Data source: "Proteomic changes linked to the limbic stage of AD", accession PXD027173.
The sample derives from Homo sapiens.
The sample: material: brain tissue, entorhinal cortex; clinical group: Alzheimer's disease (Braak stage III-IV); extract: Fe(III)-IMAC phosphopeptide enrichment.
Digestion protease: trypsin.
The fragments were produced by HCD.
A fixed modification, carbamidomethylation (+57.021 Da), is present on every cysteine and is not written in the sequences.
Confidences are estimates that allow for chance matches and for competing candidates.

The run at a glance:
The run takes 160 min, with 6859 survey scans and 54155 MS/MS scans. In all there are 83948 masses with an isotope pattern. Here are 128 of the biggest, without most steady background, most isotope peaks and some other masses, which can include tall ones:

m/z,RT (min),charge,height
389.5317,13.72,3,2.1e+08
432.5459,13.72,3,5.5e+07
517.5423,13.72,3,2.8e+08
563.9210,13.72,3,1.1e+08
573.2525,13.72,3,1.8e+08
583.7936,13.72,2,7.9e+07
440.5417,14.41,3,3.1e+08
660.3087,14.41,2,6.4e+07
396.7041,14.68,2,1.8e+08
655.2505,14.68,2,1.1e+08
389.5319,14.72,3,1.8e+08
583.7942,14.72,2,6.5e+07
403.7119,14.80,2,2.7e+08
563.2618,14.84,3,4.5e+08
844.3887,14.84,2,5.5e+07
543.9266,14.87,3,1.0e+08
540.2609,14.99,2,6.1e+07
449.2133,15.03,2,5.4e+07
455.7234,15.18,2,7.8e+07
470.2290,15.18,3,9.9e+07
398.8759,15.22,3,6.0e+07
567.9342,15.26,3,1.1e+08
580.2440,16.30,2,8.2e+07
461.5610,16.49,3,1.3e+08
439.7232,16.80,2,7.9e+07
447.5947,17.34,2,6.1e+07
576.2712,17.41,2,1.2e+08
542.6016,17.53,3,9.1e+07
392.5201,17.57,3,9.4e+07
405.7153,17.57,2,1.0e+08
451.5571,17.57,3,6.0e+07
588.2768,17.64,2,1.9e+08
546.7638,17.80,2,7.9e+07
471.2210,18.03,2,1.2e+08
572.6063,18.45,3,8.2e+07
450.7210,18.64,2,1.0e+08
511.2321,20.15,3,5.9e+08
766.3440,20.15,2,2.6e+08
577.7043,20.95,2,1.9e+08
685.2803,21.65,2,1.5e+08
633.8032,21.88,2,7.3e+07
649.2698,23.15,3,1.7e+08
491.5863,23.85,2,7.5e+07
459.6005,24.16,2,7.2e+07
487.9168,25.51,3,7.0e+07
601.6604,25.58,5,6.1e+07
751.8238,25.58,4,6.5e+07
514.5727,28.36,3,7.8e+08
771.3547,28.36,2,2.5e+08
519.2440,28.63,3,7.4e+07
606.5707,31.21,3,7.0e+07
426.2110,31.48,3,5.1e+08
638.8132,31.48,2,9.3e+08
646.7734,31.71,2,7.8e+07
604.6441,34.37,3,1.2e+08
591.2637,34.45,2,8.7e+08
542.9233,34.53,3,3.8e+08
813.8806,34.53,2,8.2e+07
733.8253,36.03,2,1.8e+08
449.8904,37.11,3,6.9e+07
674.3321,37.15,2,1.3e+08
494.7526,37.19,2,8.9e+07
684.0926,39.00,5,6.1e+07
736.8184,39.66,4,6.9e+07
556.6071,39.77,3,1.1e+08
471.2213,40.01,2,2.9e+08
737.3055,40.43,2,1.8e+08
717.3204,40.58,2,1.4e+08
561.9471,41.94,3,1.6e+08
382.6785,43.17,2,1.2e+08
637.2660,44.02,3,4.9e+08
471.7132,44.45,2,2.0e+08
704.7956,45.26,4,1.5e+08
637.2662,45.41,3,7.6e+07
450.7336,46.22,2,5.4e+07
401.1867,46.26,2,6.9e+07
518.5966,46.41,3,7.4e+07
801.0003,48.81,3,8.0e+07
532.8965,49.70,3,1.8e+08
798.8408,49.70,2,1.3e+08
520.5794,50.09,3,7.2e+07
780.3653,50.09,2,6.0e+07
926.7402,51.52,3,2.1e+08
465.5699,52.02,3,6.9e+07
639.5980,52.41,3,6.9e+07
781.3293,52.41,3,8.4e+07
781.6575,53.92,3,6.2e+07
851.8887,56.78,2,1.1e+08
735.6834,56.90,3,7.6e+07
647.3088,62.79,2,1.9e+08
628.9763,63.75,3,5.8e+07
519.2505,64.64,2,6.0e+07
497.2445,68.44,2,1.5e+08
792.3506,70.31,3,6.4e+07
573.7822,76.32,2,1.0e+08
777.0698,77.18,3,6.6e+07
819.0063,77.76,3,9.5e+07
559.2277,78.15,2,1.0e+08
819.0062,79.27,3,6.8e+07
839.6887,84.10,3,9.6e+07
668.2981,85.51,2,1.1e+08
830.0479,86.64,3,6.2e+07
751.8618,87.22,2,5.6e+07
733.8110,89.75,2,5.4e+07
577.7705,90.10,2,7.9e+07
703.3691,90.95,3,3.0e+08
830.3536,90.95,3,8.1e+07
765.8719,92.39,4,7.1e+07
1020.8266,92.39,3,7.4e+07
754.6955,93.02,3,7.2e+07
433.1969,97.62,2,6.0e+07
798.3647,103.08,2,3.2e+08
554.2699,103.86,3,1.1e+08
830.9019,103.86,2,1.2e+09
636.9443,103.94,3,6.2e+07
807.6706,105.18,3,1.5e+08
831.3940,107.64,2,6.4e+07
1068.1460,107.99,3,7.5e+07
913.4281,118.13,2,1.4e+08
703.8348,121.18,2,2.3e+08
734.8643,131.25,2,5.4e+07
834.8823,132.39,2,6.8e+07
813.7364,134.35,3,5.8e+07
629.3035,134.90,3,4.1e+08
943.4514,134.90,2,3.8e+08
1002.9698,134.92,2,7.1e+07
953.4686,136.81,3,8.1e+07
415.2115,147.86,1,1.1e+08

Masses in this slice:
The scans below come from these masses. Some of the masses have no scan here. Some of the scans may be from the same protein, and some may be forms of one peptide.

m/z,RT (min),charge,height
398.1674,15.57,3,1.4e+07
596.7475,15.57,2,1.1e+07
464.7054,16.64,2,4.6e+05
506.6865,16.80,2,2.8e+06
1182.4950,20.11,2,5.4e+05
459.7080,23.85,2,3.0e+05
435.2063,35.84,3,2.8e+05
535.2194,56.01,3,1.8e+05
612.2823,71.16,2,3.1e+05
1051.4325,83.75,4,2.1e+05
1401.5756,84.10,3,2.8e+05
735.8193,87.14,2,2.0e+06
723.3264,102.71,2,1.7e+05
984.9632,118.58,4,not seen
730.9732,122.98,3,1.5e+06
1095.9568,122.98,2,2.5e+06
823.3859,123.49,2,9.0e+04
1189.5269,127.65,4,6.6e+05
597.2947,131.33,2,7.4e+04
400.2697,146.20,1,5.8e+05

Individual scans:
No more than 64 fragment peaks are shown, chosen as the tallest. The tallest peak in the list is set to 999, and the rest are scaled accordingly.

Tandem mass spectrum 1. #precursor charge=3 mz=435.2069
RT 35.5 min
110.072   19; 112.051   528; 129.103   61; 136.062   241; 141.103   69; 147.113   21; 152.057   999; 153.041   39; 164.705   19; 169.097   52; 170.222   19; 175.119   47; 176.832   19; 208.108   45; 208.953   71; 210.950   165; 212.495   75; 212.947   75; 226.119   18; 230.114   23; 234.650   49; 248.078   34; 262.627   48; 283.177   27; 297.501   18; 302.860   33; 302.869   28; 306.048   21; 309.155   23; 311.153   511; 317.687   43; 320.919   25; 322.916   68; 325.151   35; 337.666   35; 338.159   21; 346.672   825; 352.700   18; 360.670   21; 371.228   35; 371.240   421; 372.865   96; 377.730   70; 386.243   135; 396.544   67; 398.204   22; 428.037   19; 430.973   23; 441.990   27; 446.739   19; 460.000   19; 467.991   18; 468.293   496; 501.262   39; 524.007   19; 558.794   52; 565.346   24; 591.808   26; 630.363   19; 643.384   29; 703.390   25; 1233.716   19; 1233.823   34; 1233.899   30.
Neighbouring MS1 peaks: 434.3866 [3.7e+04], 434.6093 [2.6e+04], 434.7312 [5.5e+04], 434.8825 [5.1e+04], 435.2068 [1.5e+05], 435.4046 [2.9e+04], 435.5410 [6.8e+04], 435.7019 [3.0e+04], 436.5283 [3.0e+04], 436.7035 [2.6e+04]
Identified fragments:
468.293,y4
371.240,y3
141.103,a2
169.097,b2
234.650,y4^2+
175.119,y1
317.687,y6-H3PO4^2+
283.177,y5^2+
565.346,y5
398.204,b4
Peptide: APQTSSS[Phospho]PPPVR (prob. 80%); APQTS[Phospho]SSPPPVR (prob. 10%); APQTSS[Phospho]SPPPVR (prob. 5%)
From: Serine/arginine repetitive matrix protein 1 (SRRM1, Q8IYB3)

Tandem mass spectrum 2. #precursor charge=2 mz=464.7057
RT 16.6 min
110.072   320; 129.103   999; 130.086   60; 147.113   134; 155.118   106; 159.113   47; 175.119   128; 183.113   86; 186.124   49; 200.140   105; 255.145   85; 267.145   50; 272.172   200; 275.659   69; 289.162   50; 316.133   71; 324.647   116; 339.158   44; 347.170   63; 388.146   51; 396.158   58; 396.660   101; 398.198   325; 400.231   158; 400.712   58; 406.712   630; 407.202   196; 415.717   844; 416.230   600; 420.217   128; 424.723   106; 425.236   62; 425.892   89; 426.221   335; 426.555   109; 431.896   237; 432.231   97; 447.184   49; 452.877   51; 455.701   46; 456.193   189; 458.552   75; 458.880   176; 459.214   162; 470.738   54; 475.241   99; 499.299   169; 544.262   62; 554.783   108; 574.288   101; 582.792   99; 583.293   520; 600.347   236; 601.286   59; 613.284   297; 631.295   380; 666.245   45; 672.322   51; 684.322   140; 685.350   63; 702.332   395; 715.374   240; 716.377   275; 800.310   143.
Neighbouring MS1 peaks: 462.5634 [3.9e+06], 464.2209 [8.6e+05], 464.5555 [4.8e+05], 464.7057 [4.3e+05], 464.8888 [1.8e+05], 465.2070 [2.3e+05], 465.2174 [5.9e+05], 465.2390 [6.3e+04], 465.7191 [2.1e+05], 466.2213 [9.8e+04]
Identified fragments:
415.717,precursor-H3PO4^2+
702.332,y6-H3PO4
631.295,y5-H3PO4
456.193,precursor-NH3^2+
800.310,y6
175.119,y1
200.140,b2
475.241,y3
183.113,b2-NH3
544.262,y4-H3PO4
289.162,y2
455.701,precursor-H2O^2+
Peptide: KASS[Phospho]WNR (prob. 85%); KAS[Phospho]SWNR (prob. 10%)
From: Neuronal-specific septin-3 (SEPTIN3, Q9UH03)

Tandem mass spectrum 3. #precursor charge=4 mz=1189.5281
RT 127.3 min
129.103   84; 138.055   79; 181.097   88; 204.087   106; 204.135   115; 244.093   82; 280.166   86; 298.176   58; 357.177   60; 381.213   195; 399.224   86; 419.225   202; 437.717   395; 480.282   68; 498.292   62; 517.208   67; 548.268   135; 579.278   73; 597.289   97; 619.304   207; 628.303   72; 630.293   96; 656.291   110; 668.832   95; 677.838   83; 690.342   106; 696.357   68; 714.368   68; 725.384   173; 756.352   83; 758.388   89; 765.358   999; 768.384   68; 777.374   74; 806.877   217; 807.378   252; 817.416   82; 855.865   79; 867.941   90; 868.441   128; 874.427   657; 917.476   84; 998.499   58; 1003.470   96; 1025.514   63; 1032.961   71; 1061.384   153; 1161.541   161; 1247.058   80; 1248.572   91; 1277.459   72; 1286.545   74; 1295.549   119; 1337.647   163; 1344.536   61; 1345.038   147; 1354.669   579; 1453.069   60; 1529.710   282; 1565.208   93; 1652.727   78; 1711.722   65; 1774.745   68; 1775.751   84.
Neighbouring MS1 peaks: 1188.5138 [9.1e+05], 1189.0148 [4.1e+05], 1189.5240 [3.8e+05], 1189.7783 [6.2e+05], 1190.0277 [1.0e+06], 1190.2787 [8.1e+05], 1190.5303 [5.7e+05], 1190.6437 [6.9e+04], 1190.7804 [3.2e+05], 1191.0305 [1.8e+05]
Identified fragments: none made
Peptide: unknown

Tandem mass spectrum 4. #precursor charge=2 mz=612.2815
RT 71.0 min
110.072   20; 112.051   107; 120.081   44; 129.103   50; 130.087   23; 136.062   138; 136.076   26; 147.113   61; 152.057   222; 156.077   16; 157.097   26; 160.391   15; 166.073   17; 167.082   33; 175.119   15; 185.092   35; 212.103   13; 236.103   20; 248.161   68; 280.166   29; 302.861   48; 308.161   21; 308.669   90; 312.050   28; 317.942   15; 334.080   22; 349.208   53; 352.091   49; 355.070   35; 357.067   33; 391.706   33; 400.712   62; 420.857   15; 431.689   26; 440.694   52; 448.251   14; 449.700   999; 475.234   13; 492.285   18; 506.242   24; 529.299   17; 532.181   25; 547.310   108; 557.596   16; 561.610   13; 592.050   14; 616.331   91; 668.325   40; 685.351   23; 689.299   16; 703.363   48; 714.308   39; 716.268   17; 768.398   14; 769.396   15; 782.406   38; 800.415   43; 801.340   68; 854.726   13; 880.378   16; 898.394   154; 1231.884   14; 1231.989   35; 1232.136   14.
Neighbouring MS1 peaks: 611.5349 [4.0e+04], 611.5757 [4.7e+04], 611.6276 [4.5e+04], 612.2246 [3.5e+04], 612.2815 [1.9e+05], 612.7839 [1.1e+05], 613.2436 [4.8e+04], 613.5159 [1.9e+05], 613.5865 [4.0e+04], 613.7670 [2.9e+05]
Identified fragments:
449.700,y8^2+
898.394,y8
547.310,y5
616.331,y6-H3PO4
308.669,y6-H3PO4^2+
248.161,y2
801.340,y7
400.712,y8-H3PO4^2+
147.113,y1
349.208,y3
440.694,y8-H2O^2+
129.103,y1-H2O
352.091,internal PSS[Phospho]
703.363,y7-H3PO4
800.415,y8-H3PO4
714.308,y6
185.092,a2
506.242,y9^2+
130.087,y1-NH3
334.080,internal PSS[Phospho]-H2O
308.161,b3-H2O
529.299,y5-H2O
880.378,y8-H2O
Peptide: [Gln->pyro-Glu]-QTLPSS[Phospho]PTTTK (prob. 99%)
From: RNA-binding protein Nova-1 (NOVA1, P51513)

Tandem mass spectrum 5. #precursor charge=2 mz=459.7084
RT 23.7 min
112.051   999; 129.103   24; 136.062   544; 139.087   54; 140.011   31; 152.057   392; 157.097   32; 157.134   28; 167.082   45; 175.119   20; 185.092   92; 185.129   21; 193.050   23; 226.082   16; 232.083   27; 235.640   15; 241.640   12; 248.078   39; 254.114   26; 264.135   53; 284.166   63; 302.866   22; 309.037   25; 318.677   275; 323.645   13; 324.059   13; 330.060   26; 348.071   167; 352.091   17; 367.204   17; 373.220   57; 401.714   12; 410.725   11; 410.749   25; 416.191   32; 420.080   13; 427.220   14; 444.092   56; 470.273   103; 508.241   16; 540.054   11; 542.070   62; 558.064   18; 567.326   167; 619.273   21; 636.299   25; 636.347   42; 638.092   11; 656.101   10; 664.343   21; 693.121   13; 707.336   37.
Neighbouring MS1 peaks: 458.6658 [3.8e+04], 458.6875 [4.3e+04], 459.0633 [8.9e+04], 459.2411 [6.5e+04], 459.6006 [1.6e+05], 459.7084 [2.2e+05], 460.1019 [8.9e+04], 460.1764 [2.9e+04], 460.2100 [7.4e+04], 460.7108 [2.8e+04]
Identified fragments:
318.677,y6-H3PO4^2+
567.326,y5
470.273,y4
185.092,b2
284.166,y5^2+
373.220,y3
167.082,b2-H2O
636.347,y6-H3PO4
416.191,y7^2+
157.097,a2
254.114,b3-H3PO4
175.119,y1
367.204,y7-H3PO4^2+
352.091,b3
235.640,y4^2+
Peptide: SPS[Phospho]PPPTR (prob. 99%)
From: Serine/arginine repetitive matrix protein 1 (SRRM1, Q8IYB3)

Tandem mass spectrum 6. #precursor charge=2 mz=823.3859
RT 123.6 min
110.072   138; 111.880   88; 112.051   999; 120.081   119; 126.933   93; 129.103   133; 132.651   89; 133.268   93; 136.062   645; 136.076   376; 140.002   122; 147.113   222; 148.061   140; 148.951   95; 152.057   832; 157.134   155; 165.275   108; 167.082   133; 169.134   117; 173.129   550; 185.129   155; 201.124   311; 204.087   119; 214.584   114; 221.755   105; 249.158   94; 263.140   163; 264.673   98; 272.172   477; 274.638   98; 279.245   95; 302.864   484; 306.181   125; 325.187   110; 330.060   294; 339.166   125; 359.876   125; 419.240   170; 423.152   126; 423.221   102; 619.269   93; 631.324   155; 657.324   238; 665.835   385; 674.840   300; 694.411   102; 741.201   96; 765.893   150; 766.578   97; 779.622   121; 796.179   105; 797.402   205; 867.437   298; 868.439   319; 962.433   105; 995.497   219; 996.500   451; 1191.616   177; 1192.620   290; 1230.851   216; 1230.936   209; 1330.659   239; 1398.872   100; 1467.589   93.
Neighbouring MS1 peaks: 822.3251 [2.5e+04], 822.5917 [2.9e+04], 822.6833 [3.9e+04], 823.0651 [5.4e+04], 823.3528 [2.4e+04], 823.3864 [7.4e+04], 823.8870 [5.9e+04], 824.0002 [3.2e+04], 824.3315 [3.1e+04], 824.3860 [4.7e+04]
Identified fragments:
173.129,a2
272.172,y2
136.076,imm. Y
868.439,y7 isotope
201.124,b2
867.437,y7
995.497,y8
1191.616,y10
419.240,y3
120.081,imm. F
Peptide: SLSS[Phospho]PVQADVYFPR (prob. 50%); SLS[Phospho]SPVQADVYFPR (prob. 15%)
From: Galectin-related protein (LGALSL, Q3ZCW2), if the peptide is right

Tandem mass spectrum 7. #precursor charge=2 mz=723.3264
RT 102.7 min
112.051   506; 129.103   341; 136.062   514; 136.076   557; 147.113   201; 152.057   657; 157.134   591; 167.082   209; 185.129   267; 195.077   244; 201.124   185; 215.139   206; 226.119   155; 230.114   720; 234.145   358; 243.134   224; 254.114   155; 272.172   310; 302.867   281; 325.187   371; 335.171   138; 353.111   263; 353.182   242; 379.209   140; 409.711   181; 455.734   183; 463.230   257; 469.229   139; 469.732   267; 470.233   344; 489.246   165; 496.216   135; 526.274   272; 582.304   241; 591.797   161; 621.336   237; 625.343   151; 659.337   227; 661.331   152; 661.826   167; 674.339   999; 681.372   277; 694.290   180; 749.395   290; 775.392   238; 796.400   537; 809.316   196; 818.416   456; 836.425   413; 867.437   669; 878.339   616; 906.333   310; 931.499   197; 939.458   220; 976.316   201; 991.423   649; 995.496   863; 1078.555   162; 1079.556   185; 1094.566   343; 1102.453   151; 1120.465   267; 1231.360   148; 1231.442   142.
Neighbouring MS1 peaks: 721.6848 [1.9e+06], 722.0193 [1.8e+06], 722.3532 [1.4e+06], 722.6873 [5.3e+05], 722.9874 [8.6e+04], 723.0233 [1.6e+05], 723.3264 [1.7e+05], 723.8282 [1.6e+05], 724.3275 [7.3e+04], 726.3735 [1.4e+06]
Identified fragments:
674.339,precursor-H3PO4^2+
995.496,y8
867.437,y7
136.076,imm. Y
796.400,y6
325.187,internal PVQ
1094.566,y9
272.172,y2
681.372,y5
353.182,b4-H3PO4
582.304,y4
489.246,y8-H2O^2+
254.114,b3-H3PO4
Peptide: SS[Phospho]PVQADVYFPR (prob. 65%); S[Phospho]SPVQADVYFPR (prob. 30%)
From: Galectin-related protein (LGALSL, Q3ZCW2)

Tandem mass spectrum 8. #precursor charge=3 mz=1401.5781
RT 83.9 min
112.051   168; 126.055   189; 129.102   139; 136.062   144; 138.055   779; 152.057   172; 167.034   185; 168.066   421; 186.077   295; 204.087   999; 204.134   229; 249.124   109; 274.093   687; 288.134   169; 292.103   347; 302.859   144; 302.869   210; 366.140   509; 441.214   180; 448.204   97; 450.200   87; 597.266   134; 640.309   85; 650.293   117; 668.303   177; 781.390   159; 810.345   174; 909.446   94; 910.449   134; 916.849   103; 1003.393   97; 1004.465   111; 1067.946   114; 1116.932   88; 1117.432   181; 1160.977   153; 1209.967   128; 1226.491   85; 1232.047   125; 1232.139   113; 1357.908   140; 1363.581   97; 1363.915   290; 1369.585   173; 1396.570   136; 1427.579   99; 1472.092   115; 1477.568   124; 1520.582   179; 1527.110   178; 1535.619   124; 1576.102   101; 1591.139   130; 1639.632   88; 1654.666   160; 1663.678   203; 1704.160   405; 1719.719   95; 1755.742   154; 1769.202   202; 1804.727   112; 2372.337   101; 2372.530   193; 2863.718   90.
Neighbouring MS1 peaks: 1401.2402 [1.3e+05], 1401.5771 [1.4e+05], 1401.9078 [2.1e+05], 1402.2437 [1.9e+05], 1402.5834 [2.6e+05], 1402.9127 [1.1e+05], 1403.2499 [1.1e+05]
Identified fragments:
204.134,y2
668.303,b6
288.134,b3-H2O
781.390,b7
129.102,y1-H2O
597.266,b5
650.293,b6-H2O
1004.465,y9
249.124,b2
448.204,y4
909.446,b8
640.309,a6
Peptide: FTGYQAIQQQSSSETEGEGGNTADASS[Phospho]EEEGDRVEEDGK (prob. 20%); FTGYQAIQQQSSSETEGEGGNTADAS[Phospho]SEEEGDRVEEDGK (prob. 20%)
From: Hepatoma-derived growth factor-related protein 3 (HDGFL3, Q9Y3E1), if the peptide is right

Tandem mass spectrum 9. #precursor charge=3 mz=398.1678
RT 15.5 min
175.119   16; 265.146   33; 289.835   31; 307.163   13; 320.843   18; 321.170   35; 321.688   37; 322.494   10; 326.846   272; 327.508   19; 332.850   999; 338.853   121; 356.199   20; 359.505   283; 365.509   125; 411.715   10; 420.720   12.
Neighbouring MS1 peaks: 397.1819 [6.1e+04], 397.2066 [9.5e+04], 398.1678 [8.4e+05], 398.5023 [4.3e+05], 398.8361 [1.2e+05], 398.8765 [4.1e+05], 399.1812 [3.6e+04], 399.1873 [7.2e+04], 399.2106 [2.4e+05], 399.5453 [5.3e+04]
Identified fragments:
365.509,precursor-H3PO4^3+
321.688,y5-H3PO4^2+
265.146,y4-H3PO4^2+
175.119,y1
Peptide: ERS[Phospho]LS[Phospho]RER (prob. 90%)
From: Serine/arginine-rich splicing factor 3 (SRSF3, P84103)

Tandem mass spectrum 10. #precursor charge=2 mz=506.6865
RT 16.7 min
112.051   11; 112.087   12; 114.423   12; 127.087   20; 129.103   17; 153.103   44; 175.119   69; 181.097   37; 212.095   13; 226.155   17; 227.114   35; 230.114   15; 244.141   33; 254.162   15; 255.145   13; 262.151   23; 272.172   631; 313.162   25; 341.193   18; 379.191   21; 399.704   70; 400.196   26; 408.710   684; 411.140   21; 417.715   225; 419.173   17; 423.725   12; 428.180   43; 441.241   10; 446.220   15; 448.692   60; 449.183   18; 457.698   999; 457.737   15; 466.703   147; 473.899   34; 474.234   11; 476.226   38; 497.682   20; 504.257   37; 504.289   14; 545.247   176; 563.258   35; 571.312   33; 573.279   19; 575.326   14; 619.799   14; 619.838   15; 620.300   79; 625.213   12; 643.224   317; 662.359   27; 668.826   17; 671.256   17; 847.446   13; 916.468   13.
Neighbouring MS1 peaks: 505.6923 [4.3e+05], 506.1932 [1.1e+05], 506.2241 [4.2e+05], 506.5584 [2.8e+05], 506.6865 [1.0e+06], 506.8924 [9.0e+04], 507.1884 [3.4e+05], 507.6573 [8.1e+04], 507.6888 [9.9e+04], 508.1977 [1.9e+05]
Identified fragments:
457.698,precursor-H3PO4^2+
272.172,y2
643.224,b5-H3PO4
175.119,y1
476.226,b4-H3PO4
504.257,y4-H3PO4
227.114,b2-NH3
244.141,b2
313.162,b3-H3PO4
411.140,b3
497.682,precursor-H2O^2+
341.193,y3-H3PO4
671.256,y5-H3PO4
254.162,y2-H2O
255.145,y2-NH3
112.087,imm. R-NH3
Peptide: SRS[Phospho]YS[Phospho]PR (prob. 99%)
From: Serine/arginine repetitive matrix protein 1 (SRRM1, Q8IYB3) (or a close relative)

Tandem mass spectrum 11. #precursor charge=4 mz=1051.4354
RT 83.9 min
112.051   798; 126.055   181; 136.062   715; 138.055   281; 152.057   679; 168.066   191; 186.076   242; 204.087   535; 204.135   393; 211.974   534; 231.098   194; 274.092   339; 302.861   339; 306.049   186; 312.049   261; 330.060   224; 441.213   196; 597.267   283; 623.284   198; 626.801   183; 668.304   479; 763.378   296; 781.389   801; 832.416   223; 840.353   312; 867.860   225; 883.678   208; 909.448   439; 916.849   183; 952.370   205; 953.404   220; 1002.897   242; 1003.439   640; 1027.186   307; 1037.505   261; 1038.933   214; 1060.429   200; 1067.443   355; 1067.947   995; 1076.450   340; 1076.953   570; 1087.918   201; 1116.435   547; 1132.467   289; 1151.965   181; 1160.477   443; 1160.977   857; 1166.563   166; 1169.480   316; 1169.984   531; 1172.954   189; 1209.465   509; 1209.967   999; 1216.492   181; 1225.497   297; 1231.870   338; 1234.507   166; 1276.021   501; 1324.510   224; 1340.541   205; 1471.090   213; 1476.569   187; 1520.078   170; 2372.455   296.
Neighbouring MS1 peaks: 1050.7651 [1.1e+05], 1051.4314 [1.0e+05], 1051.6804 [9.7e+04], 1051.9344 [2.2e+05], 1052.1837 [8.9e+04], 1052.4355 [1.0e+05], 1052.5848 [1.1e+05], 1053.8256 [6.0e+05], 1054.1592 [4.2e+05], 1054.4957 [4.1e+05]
Identified fragments:
1209.967,y23^2+ isotope
1160.977,y23-H3PO4^2+ isotope
781.389,b7
1116.435,y21^2+
1209.465,y23^2+
668.304,b6
1160.477,y23-H3PO4^2+
909.448,b8
204.135,y2
1067.443,y21-H3PO4^2+
763.378,b7-H2O
597.267,b5
1037.505,b9
867.860,y16-NH3^2+
1324.510,y25^2+
832.416,y7
953.404,y18-H3PO4^2+
1038.933,y20-H3PO4^2+
1087.918,y20^2+
Peptide: FTGYQAIQQQSSSETEGEGGNT[Phospho]ADASSEEEGDRVEEDGK (prob. 35%); FTGYQAIQQQSSSETEGEGGNTADAS[Phospho]SEEEGDRVEEDGK (prob. 30%); FTGYQAIQQQSSSETEGEGGNTADASS[Phospho]EEEGDRVEEDGK (prob. 20%)
From: Hepatoma-derived growth factor-related protein 3 (HDGFL3, Q9Y3E1)

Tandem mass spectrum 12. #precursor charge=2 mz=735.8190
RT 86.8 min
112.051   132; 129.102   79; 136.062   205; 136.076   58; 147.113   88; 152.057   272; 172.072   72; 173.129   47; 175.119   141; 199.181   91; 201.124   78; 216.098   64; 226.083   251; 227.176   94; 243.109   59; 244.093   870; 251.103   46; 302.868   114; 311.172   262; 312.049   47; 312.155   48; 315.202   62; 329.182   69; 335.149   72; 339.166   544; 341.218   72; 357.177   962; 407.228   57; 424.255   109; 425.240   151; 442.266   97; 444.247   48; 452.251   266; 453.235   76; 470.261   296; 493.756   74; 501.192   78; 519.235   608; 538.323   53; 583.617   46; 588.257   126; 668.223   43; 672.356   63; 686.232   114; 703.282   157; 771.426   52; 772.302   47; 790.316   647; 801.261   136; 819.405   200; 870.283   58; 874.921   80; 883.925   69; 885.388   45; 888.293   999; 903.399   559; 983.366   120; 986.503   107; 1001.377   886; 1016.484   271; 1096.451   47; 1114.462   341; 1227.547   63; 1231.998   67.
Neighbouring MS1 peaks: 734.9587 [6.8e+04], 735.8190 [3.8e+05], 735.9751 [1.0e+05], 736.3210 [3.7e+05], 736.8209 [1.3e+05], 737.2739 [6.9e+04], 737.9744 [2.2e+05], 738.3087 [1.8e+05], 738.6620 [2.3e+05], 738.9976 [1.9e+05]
Identified fragments:
888.293,y7
357.177,b3
1001.377,y8
244.093,b2
790.316,y7-H3PO4
519.235,y4
903.399,y8-H3PO4
339.166,b3-H2O
1114.462,y9
470.261,b4
1016.484,y9-H3PO4
452.251,b4-H2O
226.083,b2-H2O
703.282,y6-H3PO4
175.119,y1
801.261,y6
588.257,y5-H3PO4
983.366,y8-H2O
686.232,y5
442.266,a4
227.176,internal LL
199.181,internal LL-CO
501.192,y8^2+
201.124,internal LS
453.235,b4-NH3
335.149,y2
341.218,internal NLL
329.182,a3
216.098,a2
1227.547,y10
870.283,y7-H2O
1096.451,y9-H2O
173.129,internal LS-CO
668.223,y5-H2O
Peptide: ENLLLSDS[Phospho]PSCR (prob. 99%)
From: Rho-associated protein kinase 2 (ROCK2, O75116)

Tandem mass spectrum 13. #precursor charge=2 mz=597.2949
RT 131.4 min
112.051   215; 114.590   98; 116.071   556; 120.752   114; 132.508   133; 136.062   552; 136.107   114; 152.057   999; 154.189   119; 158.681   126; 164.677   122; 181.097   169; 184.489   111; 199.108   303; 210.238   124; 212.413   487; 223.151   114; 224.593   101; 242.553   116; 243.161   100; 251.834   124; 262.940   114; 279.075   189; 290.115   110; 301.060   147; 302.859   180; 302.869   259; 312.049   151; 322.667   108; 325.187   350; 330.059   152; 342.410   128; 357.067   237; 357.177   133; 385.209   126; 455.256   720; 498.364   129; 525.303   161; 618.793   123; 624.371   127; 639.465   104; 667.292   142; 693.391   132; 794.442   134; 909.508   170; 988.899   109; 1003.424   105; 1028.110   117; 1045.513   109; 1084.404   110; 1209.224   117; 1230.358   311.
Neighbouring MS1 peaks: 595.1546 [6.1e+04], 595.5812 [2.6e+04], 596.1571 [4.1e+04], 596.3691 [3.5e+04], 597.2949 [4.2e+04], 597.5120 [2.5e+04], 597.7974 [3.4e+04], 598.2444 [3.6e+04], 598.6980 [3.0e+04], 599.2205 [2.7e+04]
Identified fragments:
116.071,y1
199.108,y2-H3PO4
279.075,y2-H2O
909.508,y9-H3PO4
693.391,b7-H2O
624.371,b6
385.209,y4-H3PO4
Peptide: VSPLNLSSVT[Phospho]P (prob. 90%); VSPLNLSS[Phospho]VTP (prob. 5%)
From: Cell division cycle protein 23 homolog (CDC23, Q9UJX2)

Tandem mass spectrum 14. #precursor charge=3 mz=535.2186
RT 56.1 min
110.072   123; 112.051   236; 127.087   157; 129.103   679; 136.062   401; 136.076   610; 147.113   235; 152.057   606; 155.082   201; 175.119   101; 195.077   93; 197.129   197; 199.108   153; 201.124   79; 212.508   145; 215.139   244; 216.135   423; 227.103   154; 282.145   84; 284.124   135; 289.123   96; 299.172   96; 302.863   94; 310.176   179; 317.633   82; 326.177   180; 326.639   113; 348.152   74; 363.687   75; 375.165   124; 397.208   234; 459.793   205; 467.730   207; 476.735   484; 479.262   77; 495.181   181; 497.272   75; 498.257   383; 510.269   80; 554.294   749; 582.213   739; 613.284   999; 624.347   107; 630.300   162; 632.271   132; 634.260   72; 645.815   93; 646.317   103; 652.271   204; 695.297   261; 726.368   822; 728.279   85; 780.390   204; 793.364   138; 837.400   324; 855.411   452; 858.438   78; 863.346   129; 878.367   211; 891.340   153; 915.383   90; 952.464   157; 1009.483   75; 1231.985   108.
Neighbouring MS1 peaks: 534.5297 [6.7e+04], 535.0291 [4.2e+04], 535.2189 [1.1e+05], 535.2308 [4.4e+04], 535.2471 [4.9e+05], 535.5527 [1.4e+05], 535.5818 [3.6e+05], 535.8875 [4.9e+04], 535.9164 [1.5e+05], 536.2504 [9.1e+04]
Identified fragments:
582.213,y4
136.076,imm. Y
695.297,y5
215.139,a2
495.181,y3
891.340,b8-H2O
632.271,y11-H3PO4^2+
110.072,imm. H
175.119,y1
915.383,y7
728.279,b7-H2O
348.152,y5^2+
Peptide: ELAGHT[Phospho]GYLSCCR (prob. 98%)
From: Guanine nucleotide-binding protein G(I)/G(S)/G(T) subunit beta-1 (GNB1, P62873)

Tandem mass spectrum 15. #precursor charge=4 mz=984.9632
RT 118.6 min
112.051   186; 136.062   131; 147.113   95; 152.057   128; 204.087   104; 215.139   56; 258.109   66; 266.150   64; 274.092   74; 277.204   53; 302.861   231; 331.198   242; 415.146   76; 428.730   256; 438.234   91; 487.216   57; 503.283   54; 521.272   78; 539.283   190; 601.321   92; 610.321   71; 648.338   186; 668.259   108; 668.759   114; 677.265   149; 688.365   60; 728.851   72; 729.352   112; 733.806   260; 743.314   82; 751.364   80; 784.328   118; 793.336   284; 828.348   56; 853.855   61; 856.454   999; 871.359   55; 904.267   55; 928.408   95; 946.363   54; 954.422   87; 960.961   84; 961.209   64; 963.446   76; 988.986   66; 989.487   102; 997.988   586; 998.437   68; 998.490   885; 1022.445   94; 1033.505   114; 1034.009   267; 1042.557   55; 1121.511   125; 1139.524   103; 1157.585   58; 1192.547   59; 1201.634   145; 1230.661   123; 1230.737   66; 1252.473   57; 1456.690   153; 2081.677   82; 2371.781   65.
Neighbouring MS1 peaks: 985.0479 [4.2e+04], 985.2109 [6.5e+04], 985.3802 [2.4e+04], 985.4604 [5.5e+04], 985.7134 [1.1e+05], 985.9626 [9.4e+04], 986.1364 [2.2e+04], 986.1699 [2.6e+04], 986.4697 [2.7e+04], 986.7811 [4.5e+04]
Identified fragments: none made
Peptide: no peptide assigned

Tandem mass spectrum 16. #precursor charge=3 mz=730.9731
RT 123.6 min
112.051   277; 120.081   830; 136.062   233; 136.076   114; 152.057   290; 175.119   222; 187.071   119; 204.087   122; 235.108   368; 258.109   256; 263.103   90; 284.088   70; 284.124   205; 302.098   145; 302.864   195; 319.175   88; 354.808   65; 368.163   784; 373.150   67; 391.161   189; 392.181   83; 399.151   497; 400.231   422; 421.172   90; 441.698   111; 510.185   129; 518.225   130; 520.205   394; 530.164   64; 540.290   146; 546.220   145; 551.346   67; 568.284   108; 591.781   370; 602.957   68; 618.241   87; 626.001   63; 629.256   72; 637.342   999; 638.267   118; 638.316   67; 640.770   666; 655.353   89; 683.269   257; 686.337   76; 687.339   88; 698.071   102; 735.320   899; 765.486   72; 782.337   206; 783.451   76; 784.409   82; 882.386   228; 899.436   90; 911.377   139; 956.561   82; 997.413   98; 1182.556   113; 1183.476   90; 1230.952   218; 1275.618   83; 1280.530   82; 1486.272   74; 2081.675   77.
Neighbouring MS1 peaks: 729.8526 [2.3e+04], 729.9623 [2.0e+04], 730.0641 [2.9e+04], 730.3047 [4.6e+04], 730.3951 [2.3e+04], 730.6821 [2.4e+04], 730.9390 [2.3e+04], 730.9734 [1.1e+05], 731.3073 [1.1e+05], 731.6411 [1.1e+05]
Identified fragments:
637.342,y6-H3PO4
735.320,y6
120.081,imm. F
368.163,y6^2+
640.770,y11^2+
399.151,internal PGED
400.231,y3
520.205,b4
591.781,y11-H3PO4^2+
235.108,a2
683.269,b5
258.109,internal QE
882.386,y7
175.119,y1
782.337,b6
284.124,internal EPG
391.161,b3
540.290,y5-H3PO4
302.098,internal GED
546.220,internal PGEDF
911.377,b7
187.071,internal GE
638.267,y5
136.076,imm. Y
1182.556,y11-H3PO4
441.698,y7^2+
997.413,y8
421.172,internal QEY
263.103,b2
899.436,y8-H3PO4
1183.476,y10
319.175,y6-H3PO4^2+
392.181,internal EYV
1280.530,y11
784.409,y7-H3PO4
284.088,internal GED-H2O
373.150,b3-H2O
Peptide: DFQEYVEPGEDFPAS[Phospho]PQR (prob. 99%)
From: Cytoplasmic dynein 1 light intermediate chain 1 (DYNC1LI1, Q9Y6G9)

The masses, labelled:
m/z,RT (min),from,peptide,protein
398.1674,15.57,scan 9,ERS[Phospho]LS[Phospho]RER,SRSF3
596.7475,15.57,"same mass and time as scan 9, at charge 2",ERS[Phospho]LS[Phospho]RER,SRSF3
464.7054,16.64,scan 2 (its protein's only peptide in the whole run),KASS[Phospho]WNR (site uncertain),SEPTIN3 (rests on one peptide)
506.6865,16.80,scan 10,SRS[Phospho]YS[Phospho]PR,SRRM1 (or a close relative)
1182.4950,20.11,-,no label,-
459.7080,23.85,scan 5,SPS[Phospho]PPPTR,SRRM1
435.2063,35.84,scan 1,APQTSSS[Phospho]PPPVR (site uncertain),SRRM1
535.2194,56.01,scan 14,ELAGHT[Phospho]GYLSCCR,GNB1
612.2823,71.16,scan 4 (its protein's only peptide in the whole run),[Gln->pyro-Glu]-QTLPSS[Phospho]PTTTK,NOVA1 (rests on one peptide)
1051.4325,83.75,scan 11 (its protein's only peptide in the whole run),FTGYQAIQQQSSSETEGEGGNT[Phospho]ADASSEEEGDRVEEDGK (site uncertain),HDGFL3 (rests on one peptide)
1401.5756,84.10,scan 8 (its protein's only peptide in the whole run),FTGYQAIQQQSSSETEGEGGNTADASS[Phospho]EEEGDRVEEDGK (only a guess),"HDGFL3, if the peptide is right (rests on one peptide)"
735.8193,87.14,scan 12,ENLLLSDS[Phospho]PSCR,ROCK2
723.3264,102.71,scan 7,SS[Phospho]PVQADVYFPR (site uncertain),LGALSL
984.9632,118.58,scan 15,no label,-
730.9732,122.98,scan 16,DFQEYVEPGEDFPAS[Phospho]PQR,DYNC1LI1
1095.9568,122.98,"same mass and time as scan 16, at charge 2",DFQEYVEPGEDFPAS[Phospho]PQR,DYNC1LI1
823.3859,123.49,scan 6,SLSS[Phospho]PVQADVYFPR (uncertain),"LGALSL, if the peptide is right"
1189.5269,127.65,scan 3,no label,-
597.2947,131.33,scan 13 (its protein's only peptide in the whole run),VSPLNLSSVT[Phospho]P (site uncertain),CDC23 (rests on one peptide)
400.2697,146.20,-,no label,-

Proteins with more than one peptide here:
- Scans 1, 5 and 10: 3 peptides of Serine/arginine repetitive matrix protein 1 (SRRM1, Q8IYB3). These scans cover residues 306-312, 549-556 and 690-701 of its 904 residues. 1 of the peptides could also come from a close relative.